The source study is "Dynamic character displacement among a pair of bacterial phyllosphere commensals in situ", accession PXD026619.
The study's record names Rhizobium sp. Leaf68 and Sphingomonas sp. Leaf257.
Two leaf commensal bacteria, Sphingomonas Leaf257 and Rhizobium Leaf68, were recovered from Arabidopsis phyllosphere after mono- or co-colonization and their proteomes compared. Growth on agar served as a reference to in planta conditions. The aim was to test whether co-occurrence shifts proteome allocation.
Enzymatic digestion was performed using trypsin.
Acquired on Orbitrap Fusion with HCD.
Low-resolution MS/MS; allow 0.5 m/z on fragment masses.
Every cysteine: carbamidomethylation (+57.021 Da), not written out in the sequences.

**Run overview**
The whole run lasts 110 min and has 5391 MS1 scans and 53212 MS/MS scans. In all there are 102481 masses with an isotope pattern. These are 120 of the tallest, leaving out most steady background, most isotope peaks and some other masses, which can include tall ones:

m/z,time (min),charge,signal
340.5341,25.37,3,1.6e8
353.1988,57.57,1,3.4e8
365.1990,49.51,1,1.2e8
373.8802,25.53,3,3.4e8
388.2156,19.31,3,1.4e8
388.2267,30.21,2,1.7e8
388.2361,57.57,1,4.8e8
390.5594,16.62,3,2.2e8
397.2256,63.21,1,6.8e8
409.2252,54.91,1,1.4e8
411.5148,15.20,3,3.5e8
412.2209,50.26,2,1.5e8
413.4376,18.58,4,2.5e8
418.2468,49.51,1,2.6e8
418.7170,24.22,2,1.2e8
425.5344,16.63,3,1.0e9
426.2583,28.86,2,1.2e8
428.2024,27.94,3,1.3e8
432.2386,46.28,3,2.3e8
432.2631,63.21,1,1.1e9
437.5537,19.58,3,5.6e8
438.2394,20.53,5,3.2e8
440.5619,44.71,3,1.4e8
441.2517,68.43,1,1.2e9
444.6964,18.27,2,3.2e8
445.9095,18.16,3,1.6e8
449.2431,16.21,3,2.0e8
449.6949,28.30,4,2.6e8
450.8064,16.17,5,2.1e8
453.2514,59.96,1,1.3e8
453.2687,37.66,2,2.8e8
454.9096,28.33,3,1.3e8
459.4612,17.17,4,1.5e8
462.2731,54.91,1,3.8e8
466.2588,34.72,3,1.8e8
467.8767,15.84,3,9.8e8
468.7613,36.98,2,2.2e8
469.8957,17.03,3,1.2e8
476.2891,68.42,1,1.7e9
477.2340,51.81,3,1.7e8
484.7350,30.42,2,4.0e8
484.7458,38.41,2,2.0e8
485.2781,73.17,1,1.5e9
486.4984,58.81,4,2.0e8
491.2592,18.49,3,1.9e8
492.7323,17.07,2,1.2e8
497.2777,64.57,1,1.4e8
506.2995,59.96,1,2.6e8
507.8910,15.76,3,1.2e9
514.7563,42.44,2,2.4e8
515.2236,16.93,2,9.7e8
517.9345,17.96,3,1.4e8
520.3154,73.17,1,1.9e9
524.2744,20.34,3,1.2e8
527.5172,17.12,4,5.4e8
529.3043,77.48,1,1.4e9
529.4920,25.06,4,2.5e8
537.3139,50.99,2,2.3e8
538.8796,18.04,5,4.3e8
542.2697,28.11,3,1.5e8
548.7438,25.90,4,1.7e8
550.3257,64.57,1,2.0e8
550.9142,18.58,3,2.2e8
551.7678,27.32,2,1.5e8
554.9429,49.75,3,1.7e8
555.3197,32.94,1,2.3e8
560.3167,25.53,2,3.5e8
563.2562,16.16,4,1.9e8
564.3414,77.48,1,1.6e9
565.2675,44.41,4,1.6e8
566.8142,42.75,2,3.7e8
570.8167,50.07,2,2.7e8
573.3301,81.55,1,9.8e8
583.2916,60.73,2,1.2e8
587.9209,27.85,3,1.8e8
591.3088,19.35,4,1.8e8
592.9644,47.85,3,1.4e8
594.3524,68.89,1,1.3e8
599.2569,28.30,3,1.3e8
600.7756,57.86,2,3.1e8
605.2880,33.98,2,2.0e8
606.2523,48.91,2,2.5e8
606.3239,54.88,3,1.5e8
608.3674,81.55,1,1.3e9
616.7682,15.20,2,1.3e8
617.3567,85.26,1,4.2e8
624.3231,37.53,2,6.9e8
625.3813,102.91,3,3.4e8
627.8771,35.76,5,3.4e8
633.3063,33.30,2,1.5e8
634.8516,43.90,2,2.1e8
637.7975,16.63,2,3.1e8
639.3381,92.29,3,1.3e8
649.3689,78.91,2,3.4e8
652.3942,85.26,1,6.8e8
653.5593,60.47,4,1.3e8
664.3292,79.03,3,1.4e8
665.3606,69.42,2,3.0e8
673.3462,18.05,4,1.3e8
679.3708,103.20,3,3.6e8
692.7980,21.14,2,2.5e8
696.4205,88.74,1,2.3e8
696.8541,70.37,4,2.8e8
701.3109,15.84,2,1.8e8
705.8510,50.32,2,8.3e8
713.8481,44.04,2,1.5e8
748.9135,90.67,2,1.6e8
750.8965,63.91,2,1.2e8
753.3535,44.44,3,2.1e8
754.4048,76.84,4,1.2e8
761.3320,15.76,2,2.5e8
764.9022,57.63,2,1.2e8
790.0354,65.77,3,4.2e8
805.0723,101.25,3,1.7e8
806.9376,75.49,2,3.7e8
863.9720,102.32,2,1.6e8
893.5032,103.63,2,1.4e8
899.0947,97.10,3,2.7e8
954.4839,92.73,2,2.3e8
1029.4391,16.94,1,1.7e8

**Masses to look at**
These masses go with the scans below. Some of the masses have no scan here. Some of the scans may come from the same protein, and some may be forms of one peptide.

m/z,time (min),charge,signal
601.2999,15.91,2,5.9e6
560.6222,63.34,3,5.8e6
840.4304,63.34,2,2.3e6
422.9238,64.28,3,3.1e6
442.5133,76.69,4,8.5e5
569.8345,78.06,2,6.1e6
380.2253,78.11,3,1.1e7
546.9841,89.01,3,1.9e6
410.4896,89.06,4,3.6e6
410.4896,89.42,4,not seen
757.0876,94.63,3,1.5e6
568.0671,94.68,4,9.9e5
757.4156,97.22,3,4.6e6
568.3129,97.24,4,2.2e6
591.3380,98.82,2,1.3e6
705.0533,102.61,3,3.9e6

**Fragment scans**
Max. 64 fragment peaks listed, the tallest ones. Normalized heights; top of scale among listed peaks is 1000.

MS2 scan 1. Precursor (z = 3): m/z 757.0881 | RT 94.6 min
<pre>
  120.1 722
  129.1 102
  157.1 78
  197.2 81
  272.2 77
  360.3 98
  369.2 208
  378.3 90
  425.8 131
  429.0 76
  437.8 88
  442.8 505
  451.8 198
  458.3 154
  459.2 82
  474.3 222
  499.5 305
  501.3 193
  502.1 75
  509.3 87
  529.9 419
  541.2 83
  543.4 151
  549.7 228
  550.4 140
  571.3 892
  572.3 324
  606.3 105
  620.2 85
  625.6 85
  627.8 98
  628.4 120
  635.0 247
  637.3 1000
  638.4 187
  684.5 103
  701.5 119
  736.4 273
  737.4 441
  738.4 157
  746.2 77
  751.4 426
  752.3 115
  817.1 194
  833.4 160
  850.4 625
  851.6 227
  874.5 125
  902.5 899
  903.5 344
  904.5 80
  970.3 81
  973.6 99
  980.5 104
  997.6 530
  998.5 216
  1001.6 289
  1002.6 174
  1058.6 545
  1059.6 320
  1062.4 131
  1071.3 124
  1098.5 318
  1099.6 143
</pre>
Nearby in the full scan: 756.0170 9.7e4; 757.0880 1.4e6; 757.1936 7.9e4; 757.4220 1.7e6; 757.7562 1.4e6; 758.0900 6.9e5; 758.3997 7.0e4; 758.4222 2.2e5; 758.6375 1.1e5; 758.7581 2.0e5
Assignments: imm(F) 120.1, a1 or y1-H2O 129.1, y3 360.3, b7^2 378.3, y7^2 425.8, b8^2 451.8, b4 458.3, y4 474.3, y8^2 499.5, b9^2 501.3, b10^2 529.9, a5 543.4, b5 571.3, b5 M+1 572.3, y10^2 606.3, y11^2 635.0, y5 637.3, y5 M+1 638.4, y12^2 684.5, b13-H2O^2 701.5, y6 736.4, b7-H2O 737.4, p-H2O^3 751.4, b15^2 817.1, y7-NH3 833.4, y7 850.4, y7 M+1 851.6, a8 874.5, b8 902.5, b8 M+1 903.5, a9 973.6, y8-NH3 980.5, y8 997.6, y8 M+1 998.5, b9 1001.6, b9 M+1 1002.6, b10 1058.6, b10 M+1 1059.6, b19^2 1062.4, y9 1098.5, y9 M+1 1099.6
Proposed sequence: RSTILPSFVGLTFNVYNGRK - 0.99
Protein: 30S ribosomal protein S19 (rpsS, A0ABU5LV97, Sphingomonas sanguinis)

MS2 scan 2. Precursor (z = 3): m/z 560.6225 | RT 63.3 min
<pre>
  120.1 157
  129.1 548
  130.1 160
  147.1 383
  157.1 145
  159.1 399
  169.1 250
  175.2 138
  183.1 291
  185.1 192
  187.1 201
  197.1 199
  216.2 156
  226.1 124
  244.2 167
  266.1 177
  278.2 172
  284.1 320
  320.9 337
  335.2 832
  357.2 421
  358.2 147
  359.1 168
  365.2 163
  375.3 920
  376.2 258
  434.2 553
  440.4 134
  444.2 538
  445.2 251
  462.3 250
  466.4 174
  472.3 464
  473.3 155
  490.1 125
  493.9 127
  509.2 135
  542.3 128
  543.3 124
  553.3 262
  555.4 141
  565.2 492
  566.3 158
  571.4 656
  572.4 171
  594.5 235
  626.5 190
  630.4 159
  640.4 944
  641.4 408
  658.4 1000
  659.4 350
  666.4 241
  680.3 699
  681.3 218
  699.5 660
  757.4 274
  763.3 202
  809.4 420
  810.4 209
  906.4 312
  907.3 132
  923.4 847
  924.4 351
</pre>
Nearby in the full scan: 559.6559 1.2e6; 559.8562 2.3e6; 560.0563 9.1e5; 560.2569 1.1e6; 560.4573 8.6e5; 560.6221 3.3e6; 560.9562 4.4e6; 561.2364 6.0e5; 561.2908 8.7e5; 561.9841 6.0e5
Assignments: imm(F) 120.1, y1-H2O 129.1, y1 147.1, y2 278.2, y3 335.2, b3-H2O 357.2, b3 375.3, b3 M+1 376.2, y4 434.2, y8^2 462.3, b4 472.3, b4 M+1 473.3, b5-H2O 553.3, y10^2 555.4, y5 565.2, y5 M+1 566.3, b5 571.4, b5 M+1 572.4, a6 630.4, b6-H2O 640.4, b6-H2O M+1 641.4, b6 658.4, b6 M+1 659.4, y6 680.3, y6 M+1 681.3, y7 809.4, y7 M+1 810.4, y8 923.4, y8 M+1 924.4
Proposed sequence: KFVPVSVNEDMVGMK - 0.99
Protein: 30S ribosomal protein S19 (rpsS, A0ABU5LV97, Sphingomonas sanguinis)

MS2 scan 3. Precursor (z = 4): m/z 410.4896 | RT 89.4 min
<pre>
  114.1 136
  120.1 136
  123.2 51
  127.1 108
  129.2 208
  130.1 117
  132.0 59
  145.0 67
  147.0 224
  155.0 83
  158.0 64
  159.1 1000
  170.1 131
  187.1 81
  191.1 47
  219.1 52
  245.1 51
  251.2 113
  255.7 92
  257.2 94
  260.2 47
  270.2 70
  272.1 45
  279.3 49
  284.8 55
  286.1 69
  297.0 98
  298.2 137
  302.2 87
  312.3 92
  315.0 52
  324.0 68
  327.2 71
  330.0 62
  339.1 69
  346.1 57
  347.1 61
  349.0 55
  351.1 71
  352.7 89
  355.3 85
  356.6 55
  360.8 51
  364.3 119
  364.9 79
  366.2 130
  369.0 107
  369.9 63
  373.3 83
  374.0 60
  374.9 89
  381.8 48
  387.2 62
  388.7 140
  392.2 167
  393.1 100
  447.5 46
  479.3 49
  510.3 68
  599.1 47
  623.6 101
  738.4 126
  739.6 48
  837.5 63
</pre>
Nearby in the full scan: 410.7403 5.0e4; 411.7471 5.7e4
Assignments: imm(F) 120.1, y1-H2O 129.2, y1 147.0, imm(W) 159.1, b2 187.1, b4^2 251.2, y4^2 255.7, y2 260.2, y5^2 312.3, y3 or b3 373.3, y4 510.3, y5 623.6, y6 738.4, y6 M+1 739.6, y7 837.5
Proposed sequence: SVWKGPFVDLHLLK - 0.99
Protein: 30S ribosomal protein S19 (rpsS, A0ABU5LV97, Sphingomonas sanguinis)

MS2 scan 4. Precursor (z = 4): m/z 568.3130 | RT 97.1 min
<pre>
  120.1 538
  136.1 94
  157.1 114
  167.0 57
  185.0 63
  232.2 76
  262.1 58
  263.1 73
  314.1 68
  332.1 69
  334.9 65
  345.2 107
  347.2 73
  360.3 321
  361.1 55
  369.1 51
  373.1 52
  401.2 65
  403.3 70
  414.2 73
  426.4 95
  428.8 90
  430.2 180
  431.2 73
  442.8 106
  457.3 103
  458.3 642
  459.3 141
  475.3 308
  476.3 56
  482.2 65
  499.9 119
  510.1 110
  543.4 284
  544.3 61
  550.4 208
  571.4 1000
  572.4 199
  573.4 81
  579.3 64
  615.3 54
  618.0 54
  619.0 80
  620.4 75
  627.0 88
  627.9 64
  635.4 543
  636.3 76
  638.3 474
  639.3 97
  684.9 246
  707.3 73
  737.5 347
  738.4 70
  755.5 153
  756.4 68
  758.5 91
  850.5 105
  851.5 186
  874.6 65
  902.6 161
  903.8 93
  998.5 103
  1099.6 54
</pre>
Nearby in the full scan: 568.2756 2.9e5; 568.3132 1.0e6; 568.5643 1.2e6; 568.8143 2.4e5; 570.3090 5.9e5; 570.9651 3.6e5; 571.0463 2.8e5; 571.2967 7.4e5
Relative to scan 1, the neutral mass is about 0.98 Da heavier. Recurring here: scan 1's b4, b5, b8, y3, y8^2, y11^2 and y12^2.
Assignments: imm(F) 120.1, imm(Y) 136.1, b6^2 334.9, b3 345.2, y3 360.3, y3 M+1 361.1, y7^2 426.4, y4-H2O or y12^3 457.3, b4 458.3, b4 M+1 459.3, y4 475.3, y4 M+1 476.3, y8^2 499.9, a5 543.4, y9^2 550.4, b5 571.4, b5 M+1 572.4, y5-H2O 620.4, y11^2 635.4, y5 638.3, y5 M+1 639.3, y12^2 684.9, y6 737.5, b7 755.5, b7 M+1 756.4, y13^2 or b14-H2O^2 758.5, y15^2 850.5, y7 851.5, a8 874.6, b8 902.6, b8 M+1 903.8, y8 998.5, y9 1099.6
Proposed sequence: RSTILPSFVGLTFNVYN[Deamidated]GRK - 0.90
Protein: 30S ribosomal protein S19 (rpsS, A0ABU5LV97, Sphingomonas sanguinis)

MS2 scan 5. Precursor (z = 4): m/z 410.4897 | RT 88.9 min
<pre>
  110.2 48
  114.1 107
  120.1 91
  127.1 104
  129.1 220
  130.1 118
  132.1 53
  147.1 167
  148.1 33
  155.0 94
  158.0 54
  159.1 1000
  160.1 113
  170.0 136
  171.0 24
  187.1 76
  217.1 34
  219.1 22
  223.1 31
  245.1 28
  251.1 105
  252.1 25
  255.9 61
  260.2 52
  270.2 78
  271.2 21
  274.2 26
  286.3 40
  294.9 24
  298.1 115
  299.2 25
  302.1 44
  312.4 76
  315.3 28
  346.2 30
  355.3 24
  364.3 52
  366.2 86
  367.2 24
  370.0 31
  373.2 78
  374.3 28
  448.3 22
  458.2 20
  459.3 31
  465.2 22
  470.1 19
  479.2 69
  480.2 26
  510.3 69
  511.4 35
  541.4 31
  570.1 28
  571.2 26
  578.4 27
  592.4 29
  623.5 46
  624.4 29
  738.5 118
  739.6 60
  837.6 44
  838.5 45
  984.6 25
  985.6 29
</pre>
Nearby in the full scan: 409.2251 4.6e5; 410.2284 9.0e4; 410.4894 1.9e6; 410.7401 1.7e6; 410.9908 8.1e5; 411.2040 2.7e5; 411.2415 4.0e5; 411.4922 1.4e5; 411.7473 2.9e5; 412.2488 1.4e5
Same precursor as scan 3. Recurring here: that scan's b4^2, y1, y2, y4, y5, y6 and y7.
Assignments: imm(F) 120.1, y1-H2O 129.1, y1 147.1, imm(W) 159.1, b2-NH3 170.0, b4^2 251.1, y2 260.2, y4 510.3, y5 623.5, y6 738.5, y6 M+1 739.6, y7 837.6, y8 984.6
Proposed sequence: SVWKGPFVDLHLLK - 0.99
Protein: 30S ribosomal protein S19 (rpsS, A0ABU5LV97, Sphingomonas sanguinis)

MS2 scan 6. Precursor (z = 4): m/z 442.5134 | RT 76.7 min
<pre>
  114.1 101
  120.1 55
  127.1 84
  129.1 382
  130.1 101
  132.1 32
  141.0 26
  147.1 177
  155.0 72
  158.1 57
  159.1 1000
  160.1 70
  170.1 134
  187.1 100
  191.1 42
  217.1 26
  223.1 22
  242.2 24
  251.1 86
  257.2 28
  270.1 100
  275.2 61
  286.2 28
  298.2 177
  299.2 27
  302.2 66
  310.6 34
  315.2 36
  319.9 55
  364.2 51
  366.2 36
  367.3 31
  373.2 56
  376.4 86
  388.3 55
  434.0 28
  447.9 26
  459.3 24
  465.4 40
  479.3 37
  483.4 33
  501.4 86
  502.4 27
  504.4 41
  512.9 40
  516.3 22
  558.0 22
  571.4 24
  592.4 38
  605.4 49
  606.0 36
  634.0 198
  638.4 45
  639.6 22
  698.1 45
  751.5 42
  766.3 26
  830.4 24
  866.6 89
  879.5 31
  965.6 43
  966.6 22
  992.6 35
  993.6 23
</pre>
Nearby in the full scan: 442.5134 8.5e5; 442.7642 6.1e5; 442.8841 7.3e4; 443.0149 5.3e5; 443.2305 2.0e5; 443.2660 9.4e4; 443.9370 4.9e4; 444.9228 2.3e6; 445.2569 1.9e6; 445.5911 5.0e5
Relative to scan 5, the neutral mass is about 128.09 Da heavier. Shared peaks include scan 5's y1. Moved by the same mass: that scan's y2 to 388.3 (y3 here), y4 to 638.4 (y5 here), y5 to 751.5 (y6 here), y6 to 866.6 (y7 here), y7 to 965.6 (y8 here).
Assignments: imm(F) 120.1, y1-H2O 129.1, y1 147.1, imm(W) 159.1, b2-NH3 170.1, b2 187.1, b4^2 or y4^2 251.1, y2-H2O 257.2, y2 275.2, b3 373.2, y6^2 376.4, y3 388.3, y7^2 434.0, y4 501.4, y4 M+1 502.4, y10^2 605.4, y11^2 or b11^2 634.0, y5 638.4, y5 M+1 639.6, y6 751.5, y7 866.6, y8 965.6, y8 M+1 966.6
Proposed sequence: SVWKGPFVDLHLLKK - 0.99
Protein: 30S ribosomal protein S19 (rpsS, A0ABU5LV97, Sphingomonas sanguinis)

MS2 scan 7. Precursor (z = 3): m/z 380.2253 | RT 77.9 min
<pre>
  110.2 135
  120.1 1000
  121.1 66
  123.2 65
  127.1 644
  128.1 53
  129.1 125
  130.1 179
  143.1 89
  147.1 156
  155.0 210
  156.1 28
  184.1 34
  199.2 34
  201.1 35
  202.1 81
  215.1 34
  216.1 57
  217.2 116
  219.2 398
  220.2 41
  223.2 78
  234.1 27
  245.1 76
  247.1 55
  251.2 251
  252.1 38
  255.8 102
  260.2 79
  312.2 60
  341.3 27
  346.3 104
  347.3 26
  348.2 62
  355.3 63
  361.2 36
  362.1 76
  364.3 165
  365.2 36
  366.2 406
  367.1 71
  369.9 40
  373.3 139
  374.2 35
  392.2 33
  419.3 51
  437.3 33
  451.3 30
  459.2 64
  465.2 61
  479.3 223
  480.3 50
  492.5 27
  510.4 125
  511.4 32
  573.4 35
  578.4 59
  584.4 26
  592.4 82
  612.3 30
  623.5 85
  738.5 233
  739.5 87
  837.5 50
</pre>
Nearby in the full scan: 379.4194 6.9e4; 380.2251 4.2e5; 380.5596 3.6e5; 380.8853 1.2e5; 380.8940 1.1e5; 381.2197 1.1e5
Relative to scan 3, the neutral mass is about 500.28 Da lighter. Shared peaks include scan 3's y1, y2, y4, y4^2, y5, y5^2, y6 and y7.
Assignments: imm(H) 110.2, imm(F) 120.1, a2 127.1, y1-H2O 129.1, y1-NH3 130.1, y1 147.1, b2 155.0, y4^2 255.8, y2 260.2, y5^2 312.2, y3 373.3, y3 M+1 374.2, y7^2 419.3, y4 510.4, y4 M+1 511.4, y5 623.5, y6 738.5, y6 M+1 739.5, y7 837.5
Proposed sequence: GPFVDLHLLK - 0.99
Protein: 30S ribosomal protein S19 (rpsS, A0ABU5LV97, Sphingomonas sanguinis)

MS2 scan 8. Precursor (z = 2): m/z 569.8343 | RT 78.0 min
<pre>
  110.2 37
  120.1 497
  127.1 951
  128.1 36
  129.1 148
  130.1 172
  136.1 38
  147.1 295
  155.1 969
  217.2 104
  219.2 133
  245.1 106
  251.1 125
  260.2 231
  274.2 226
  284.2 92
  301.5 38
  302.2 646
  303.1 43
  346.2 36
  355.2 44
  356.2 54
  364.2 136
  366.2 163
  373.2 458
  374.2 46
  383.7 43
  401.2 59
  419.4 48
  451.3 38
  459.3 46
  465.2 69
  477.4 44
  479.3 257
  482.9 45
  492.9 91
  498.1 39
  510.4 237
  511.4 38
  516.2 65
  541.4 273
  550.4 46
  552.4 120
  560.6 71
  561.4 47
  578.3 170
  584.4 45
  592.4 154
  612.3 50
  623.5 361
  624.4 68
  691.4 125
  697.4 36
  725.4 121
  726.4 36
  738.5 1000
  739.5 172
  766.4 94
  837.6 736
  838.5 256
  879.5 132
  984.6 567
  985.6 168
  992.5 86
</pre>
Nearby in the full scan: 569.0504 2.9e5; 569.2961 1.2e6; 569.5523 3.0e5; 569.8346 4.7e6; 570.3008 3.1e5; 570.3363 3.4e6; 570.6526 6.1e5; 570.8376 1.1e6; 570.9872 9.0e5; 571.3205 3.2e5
The same neutral mass as scan 7, at another charge and at about the same time. Recurring here: scan 7's y1, y2, y3, y4, y5, y6, y7 and y7^2.
Assignments: imm(H) 110.2, imm(F) 120.1, a2 127.1, y1-H2O 129.1, y1-NH3 130.1, y1 147.1, b2 155.1, y2 260.2, a3 274.2, b3-H2O 284.2, b3 302.2, y3-H2O 355.2, y3-NH3 356.2, y3 373.2, y3 M+1 374.2, b4 401.2, y7^2 419.4, y8^2 492.9, y4 510.4, y4 M+1 511.4, b5 516.2, y9^2 541.4, b6-NH3 612.3, y5 623.5, y5 M+1 624.4, y6 738.5, y6 M+1 739.5, b7 766.4, y7 837.6, y7 M+1 838.5, b8 879.5, y8 984.6, y8 M+1 985.6, b9 992.5
Proposed sequence: GPFVDLHLLK - 0.99
Protein: 30S ribosomal protein S19 (rpsS, A0ABU5LV97, Sphingomonas sanguinis)

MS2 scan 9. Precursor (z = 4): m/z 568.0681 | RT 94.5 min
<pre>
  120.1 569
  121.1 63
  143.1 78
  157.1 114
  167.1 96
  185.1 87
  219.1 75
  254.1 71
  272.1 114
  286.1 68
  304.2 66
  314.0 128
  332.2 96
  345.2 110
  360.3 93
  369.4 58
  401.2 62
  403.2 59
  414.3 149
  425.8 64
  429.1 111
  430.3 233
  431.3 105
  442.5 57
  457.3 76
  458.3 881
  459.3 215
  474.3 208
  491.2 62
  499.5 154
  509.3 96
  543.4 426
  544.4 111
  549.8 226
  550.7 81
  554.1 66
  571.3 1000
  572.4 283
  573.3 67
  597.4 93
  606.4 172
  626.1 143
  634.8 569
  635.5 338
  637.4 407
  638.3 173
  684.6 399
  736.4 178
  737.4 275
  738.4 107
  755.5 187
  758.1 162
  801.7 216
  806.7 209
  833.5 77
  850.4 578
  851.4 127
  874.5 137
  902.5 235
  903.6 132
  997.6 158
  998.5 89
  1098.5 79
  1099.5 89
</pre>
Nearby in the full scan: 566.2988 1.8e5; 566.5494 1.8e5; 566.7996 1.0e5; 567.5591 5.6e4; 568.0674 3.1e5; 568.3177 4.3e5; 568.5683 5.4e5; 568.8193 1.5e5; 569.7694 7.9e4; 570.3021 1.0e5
Same neutral mass as scan 1, in a different charge state and at about the same time. Shared peaks include scan 1's y7, y7^2, y8, y8^2, y9, y10^2, y11^2 and y12^2.
Assignments: imm(F) 120.1, b3 345.2, y3 360.3, y7^2 425.8, a4 430.3, y4-NH3 457.3, b4 458.3, b4 M+1 459.3, y4 474.3, y8^2 499.5, a5 543.4, y9^2 549.8, b5 571.3, b5 M+1 572.4, y10-H2O^2 597.4, y10^2 606.4, y11^2 634.8, y5 637.4, y5 M+1 638.3, y12^2 684.6, y6 736.4, b7-H2O 737.4, b7 755.5, y13^2 758.1, y14^2 801.7, y7-NH3 833.5, y7 850.4, y7 M+1 851.4, a8 874.5, b8 902.5, b8 M+1 903.6, y8 997.6, y8 M+1 998.5, y9 1098.5
Proposed sequence: RSTILPSFVGLTFNVYNGRK - 0.99
Protein: 30S ribosomal protein S19 (rpsS, A0ABU5LV97, Sphingomonas sanguinis)

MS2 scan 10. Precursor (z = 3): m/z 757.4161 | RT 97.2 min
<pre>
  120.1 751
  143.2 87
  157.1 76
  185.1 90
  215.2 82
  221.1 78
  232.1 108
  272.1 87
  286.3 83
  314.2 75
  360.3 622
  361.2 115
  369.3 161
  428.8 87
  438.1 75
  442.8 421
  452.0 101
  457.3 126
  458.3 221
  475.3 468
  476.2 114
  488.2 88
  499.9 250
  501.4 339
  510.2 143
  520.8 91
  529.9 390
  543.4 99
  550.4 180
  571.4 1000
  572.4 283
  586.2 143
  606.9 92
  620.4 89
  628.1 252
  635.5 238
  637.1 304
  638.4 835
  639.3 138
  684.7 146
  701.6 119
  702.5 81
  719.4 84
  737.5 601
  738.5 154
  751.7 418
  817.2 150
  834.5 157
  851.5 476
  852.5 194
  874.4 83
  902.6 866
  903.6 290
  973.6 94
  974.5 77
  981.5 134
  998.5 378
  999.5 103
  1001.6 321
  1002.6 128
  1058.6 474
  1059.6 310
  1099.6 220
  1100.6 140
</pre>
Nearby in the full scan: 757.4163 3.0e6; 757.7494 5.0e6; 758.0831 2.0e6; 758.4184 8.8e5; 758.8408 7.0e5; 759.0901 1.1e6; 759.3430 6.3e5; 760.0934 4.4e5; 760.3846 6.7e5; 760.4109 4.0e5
Same neutral mass as scan 4, at another charge and at about the same time. Recurring here: scan 4's y5, y6, y7, y8, y8^2, y9, y9^2 and y11^2.
Assignments: imm(F) 120.1, b5^2 or y2-NH3 286.3, y3 360.3, y3 M+1 361.2, y6^2 or b7-H2O^2 369.3, b8^2 452.0, y4-H2O or y12^3 457.3, b4 458.3, y4 475.3, y4 M+1 476.2, y8^2 499.9, b9^2 501.4, b10-H2O^2 520.8, b10^2 529.9, a5 543.4, y9^2 550.4, b5 571.4, b5 M+1 572.4, y10^2 606.9, y5-H2O 620.4, b12-H2O^2 628.1, y11^2 635.5, b12^2 637.1, y5 638.4, y5 M+1 639.3, b13-H2O^2 701.6, y6-H2O 719.4, y6 737.5, p-H2O^3 751.7, b15^2 817.2, y7-NH3 834.5, y7 851.5, y7 M+1 852.5, b8 902.6, b8 M+1 903.6, a9 973.6, y8-NH3 981.5, y8 998.5, y8 M+1 999.5, b9 1001.6, b9 M+1 1002.6, b10 1058.6, b10 M+1 1059.6, y9 1099.6, y9 M+1 1100.6
Proposed sequence: RSTILPSFVGLTFNVYN[Deamidated]GRK - 0.90
Protein: 30S ribosomal protein S19 (rpsS, A0ABU5LV97, Sphingomonas sanguinis)

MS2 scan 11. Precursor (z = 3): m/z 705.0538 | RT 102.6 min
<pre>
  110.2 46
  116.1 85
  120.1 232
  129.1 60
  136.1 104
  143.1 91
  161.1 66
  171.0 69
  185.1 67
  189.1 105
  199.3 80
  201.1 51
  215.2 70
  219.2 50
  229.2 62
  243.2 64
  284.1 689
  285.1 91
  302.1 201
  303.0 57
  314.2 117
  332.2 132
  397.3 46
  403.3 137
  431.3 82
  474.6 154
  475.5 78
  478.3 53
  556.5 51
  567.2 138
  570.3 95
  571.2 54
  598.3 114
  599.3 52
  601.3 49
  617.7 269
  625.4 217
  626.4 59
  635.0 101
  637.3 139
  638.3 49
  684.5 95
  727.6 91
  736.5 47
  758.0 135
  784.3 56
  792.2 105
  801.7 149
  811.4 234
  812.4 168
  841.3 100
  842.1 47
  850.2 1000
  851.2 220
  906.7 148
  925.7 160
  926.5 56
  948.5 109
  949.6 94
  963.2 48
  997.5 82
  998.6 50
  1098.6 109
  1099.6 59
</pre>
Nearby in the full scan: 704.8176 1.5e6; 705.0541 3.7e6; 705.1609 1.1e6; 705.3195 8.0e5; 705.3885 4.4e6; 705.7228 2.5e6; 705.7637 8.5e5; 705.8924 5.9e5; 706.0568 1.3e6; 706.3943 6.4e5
Against scan 1, this peptide measures about 156.10 Da lighter. The peaks in common include scan 1's y5, y6, y8, y9, y11^2 and y12^2. Shifted by that mass: scan 1's b4 to 302.1 (b3 here).
Assignments: imm(F) 120.1, y1-H2O 129.1, imm(Y) 136.1, a2 161.1, b2-H2O 171.0, b2 189.1, b3-H2O 284.1, b3 302.1, b4-H2O 397.3, y15^3 567.2, y11^2 635.0, y5 637.3, y5 M+1 638.3, y12^2 684.5, y6 736.5, y13^2 758.0, y14^2 801.7, b15-H2O^2 811.4, y15^2 or y7 850.2, y16^2 906.7, y17^2 963.2, y8 997.5, y8 M+1 998.6, y9 1098.6, y9 M+1 1099.6
Proposed sequence: STILPSFVGLTFNVYNGRK - 0.99
Protein: 30S ribosomal protein S19 (rpsS, A0ABU5LV97, Sphingomonas sanguinis)

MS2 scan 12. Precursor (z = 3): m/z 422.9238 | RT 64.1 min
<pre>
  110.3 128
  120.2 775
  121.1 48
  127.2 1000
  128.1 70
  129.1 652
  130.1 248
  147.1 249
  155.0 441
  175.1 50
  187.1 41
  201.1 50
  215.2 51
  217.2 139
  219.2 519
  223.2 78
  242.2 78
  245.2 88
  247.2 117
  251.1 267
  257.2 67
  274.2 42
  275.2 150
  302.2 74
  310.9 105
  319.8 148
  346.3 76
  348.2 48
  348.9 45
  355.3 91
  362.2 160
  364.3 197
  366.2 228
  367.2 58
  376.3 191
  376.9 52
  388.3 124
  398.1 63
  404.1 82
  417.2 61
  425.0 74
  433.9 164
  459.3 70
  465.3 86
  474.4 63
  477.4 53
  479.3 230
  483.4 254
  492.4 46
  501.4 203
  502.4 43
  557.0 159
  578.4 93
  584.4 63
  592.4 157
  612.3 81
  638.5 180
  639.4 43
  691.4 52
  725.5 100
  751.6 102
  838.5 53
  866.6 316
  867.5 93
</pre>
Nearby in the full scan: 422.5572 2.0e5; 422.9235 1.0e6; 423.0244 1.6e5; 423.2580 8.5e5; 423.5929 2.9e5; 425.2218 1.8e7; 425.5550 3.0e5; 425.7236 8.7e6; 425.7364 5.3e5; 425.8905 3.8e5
Compared with scan 7, the neutral mass is about 128.10 Da heavier. Shared peaks include that scan's b2 and y1. Shifted by that mass, divided by the ion's charge: that scan's y2 to 388.3 (y3 here), y3 to 501.4 (y4 here), y4 to 638.5 (y5 here), y4^2 to 319.8 (y5^2 here), y5 to 751.6 (y6 here).
Assignments: imm(F) 120.2, a2 127.2, y1-H2O 129.1, y1 147.1, b2 155.0, y2-H2O 257.2, a3 274.2, y2 275.2, b3 302.2, y5^2 319.8, y6^2 376.3, y3 388.3, y10^3 404.1, y7^2 433.9, y8^2 or y4-H2O 483.4, y4 501.4, y4 M+1 502.4, y9^2 557.0, y5 638.5, y5 M+1 639.4, y6 751.6, y7 866.6, y7 M+1 867.5
Proposed sequence: GPFVDLHLLKK - 0.99
Protein: 30S ribosomal protein S19 (rpsS, A0ABU5LV97, Sphingomonas sanguinis)

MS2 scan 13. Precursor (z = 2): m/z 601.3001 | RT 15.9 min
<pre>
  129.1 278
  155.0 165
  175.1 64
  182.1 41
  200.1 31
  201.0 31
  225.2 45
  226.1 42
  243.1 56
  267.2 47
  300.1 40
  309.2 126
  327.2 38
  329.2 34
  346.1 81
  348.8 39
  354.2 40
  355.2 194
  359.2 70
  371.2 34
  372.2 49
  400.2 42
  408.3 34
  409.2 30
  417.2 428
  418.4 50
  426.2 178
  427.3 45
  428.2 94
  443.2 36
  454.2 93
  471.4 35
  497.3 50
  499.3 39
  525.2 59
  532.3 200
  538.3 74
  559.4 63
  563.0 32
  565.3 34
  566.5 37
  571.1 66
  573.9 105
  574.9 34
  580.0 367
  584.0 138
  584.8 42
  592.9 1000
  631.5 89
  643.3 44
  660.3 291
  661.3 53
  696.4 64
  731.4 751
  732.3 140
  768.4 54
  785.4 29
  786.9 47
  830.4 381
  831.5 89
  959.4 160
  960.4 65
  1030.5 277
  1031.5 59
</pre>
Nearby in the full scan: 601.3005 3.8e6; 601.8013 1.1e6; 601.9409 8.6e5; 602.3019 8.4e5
Assignments: y1 175.1, b2-H2O 225.2, b2 243.1, y3-NH3 329.2, y3 346.1, b3-H2O 354.2, b3-NH3 355.2, b3 372.2, y4-NH3 400.2, y4 417.2, y4 M+1 418.4, a4 443.2, b4-NH3 454.2, b5-NH3 525.2, y5 532.3, y6-NH3 643.3, y6 660.3, y6 M+1 661.3, y7 731.4, y7 M+1 732.3, b7-NH3 768.4, b7 785.4, y8 830.4, y8 M+1 831.5, y9 959.4, y9 M+1 960.4, y10 1030.5, y10 M+1 1031.5
Proposed sequence: [Carbamyl]-KAEVAQDAGNR - 0.90
Protein: 30S ribosomal protein S19 (rpsS, A0ABU5LV97, Sphingomonas sanguinis)

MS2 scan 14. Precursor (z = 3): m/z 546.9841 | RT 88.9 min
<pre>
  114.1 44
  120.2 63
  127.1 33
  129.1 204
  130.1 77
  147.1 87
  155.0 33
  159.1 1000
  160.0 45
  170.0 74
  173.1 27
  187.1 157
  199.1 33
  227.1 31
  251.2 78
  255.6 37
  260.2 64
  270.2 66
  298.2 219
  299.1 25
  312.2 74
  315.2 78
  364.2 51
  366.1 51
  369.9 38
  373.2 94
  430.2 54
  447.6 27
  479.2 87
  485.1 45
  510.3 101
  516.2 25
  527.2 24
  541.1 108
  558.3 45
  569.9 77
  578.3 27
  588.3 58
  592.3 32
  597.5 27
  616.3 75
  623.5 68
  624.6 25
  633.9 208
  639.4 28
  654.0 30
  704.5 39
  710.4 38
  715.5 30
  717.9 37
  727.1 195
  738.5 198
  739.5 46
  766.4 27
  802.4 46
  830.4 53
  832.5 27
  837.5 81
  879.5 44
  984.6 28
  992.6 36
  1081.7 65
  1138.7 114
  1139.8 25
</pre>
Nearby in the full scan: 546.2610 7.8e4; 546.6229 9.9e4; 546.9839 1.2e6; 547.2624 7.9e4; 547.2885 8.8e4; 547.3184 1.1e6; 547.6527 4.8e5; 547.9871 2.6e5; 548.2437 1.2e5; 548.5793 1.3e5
Same neutral mass as scan 5, in a different charge state and at about the same time. Shared peaks include scan 5's b4^2, y1, y2, y4, y5, y6, y7 and y8.
Assignments: imm(F) 120.2, y1-H2O 129.1, y1 147.1, imm(W) 159.1, b2 187.1, b4^2 251.2, y4^2 255.6, y2 260.2, y5^2 312.2, b3 373.2, y12-H2O^3 or y12-NH3^3 479.2, y4 510.3, b5 558.3, y10^2 569.9, y5 623.5, y5 M+1 624.6, y11^2 or b11^2 633.9, y12^2 727.1, y6 738.5, y6 M+1 739.5, b7 802.4, y7 837.5, y8 984.6, y9 1081.7, y10 1138.7, y10 M+1 1139.8
Proposed sequence: SVWKGPFVDLHLLK - 0.99
Protein: 30S ribosomal protein S19 (rpsS, A0ABU5LV97, Sphingomonas sanguinis)

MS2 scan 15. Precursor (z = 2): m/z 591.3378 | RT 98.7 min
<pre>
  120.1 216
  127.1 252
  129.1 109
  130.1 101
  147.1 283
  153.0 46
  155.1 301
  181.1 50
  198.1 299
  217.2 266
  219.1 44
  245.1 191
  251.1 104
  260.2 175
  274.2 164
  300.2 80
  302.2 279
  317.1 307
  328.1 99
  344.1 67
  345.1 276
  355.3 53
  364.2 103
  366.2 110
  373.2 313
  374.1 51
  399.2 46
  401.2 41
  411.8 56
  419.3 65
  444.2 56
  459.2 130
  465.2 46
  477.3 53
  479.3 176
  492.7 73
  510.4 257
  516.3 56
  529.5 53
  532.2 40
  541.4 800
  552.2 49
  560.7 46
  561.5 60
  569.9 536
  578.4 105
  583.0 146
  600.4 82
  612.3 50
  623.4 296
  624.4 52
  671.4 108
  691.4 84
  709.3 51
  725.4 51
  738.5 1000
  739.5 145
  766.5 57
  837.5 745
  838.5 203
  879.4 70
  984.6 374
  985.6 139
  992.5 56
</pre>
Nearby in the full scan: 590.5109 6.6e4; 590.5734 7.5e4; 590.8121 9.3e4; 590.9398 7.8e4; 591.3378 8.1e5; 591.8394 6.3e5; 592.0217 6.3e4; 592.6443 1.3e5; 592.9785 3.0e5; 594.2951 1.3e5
Relative to scan 7, this peptide measures about 43.01 Da heavier. Recurring here: scan 7's y1, y2, y3, y4, y5, y6, y7 and y7^2. Moved by the same mass: that scan's b2 to 198.1.
Assignments: imm(F) 120.1, y1-H2O 129.1, y1 147.1, b2-NH3 181.1, b2 198.1, y2 260.2, a3 317.1, b3 345.1, y3-H2O 355.3, y3 373.2, y3 M+1 374.1, y7^2 419.3, b4 444.2, y8^2 492.7, y4 510.4, y9^2 541.4, y5 623.4, y5 M+1 624.4, y6 738.5, y6 M+1 739.5, y7 837.5, y7 M+1 838.5, y8 984.6, y8 M+1 985.6
Proposed sequence: [Carbamyl]-GPFVDLHLLK - 0.70
Protein: 30S ribosomal protein S19 (rpsS, A0ABU5LV97, Sphingomonas sanguinis), if the peptide is right

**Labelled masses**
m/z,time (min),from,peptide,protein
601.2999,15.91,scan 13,[Carbamyl]-KAEVAQDAGNR,rpsS
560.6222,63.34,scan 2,KFVPVSVNEDMVGMK,rpsS
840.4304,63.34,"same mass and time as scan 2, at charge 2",KFVPVSVNEDMVGMK,rpsS
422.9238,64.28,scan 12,GPFVDLHLLKK,rpsS
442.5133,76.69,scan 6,SVWKGPFVDLHLLKK,rpsS
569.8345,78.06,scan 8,GPFVDLHLLK,rpsS
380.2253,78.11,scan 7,GPFVDLHLLK,rpsS
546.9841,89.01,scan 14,SVWKGPFVDLHLLK,rpsS
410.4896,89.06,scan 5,SVWKGPFVDLHLLK,rpsS
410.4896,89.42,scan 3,SVWKGPFVDLHLLK,rpsS
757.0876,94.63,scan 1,RSTILPSFVGLTFNVYNGRK,rpsS
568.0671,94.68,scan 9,RSTILPSFVGLTFNVYNGRK,rpsS
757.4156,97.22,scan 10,RSTILPSFVGLTFNVYN[Deamidated]GRK,rpsS
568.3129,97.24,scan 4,RSTILPSFVGLTFNVYN[Deamidated]GRK,rpsS
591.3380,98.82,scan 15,[Carbamyl]-GPFVDLHLLK (uncertain),"rpsS, if the peptide is right"
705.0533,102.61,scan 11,STILPSFVGLTFNVYNGRK,rpsS

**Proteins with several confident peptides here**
- Scans 1, 2, 3, 4, 5, 6, 7, 8, 9, 10, 11, 12, 13 and 14: 8 peptides of 30S ribosomal protein S19 (rpsS, A0ABU5LV97, Sphingomonas sanguinis). These scans cover residues 4-28 and 38-71 of its 92 residues. Scan 15 may belong here too.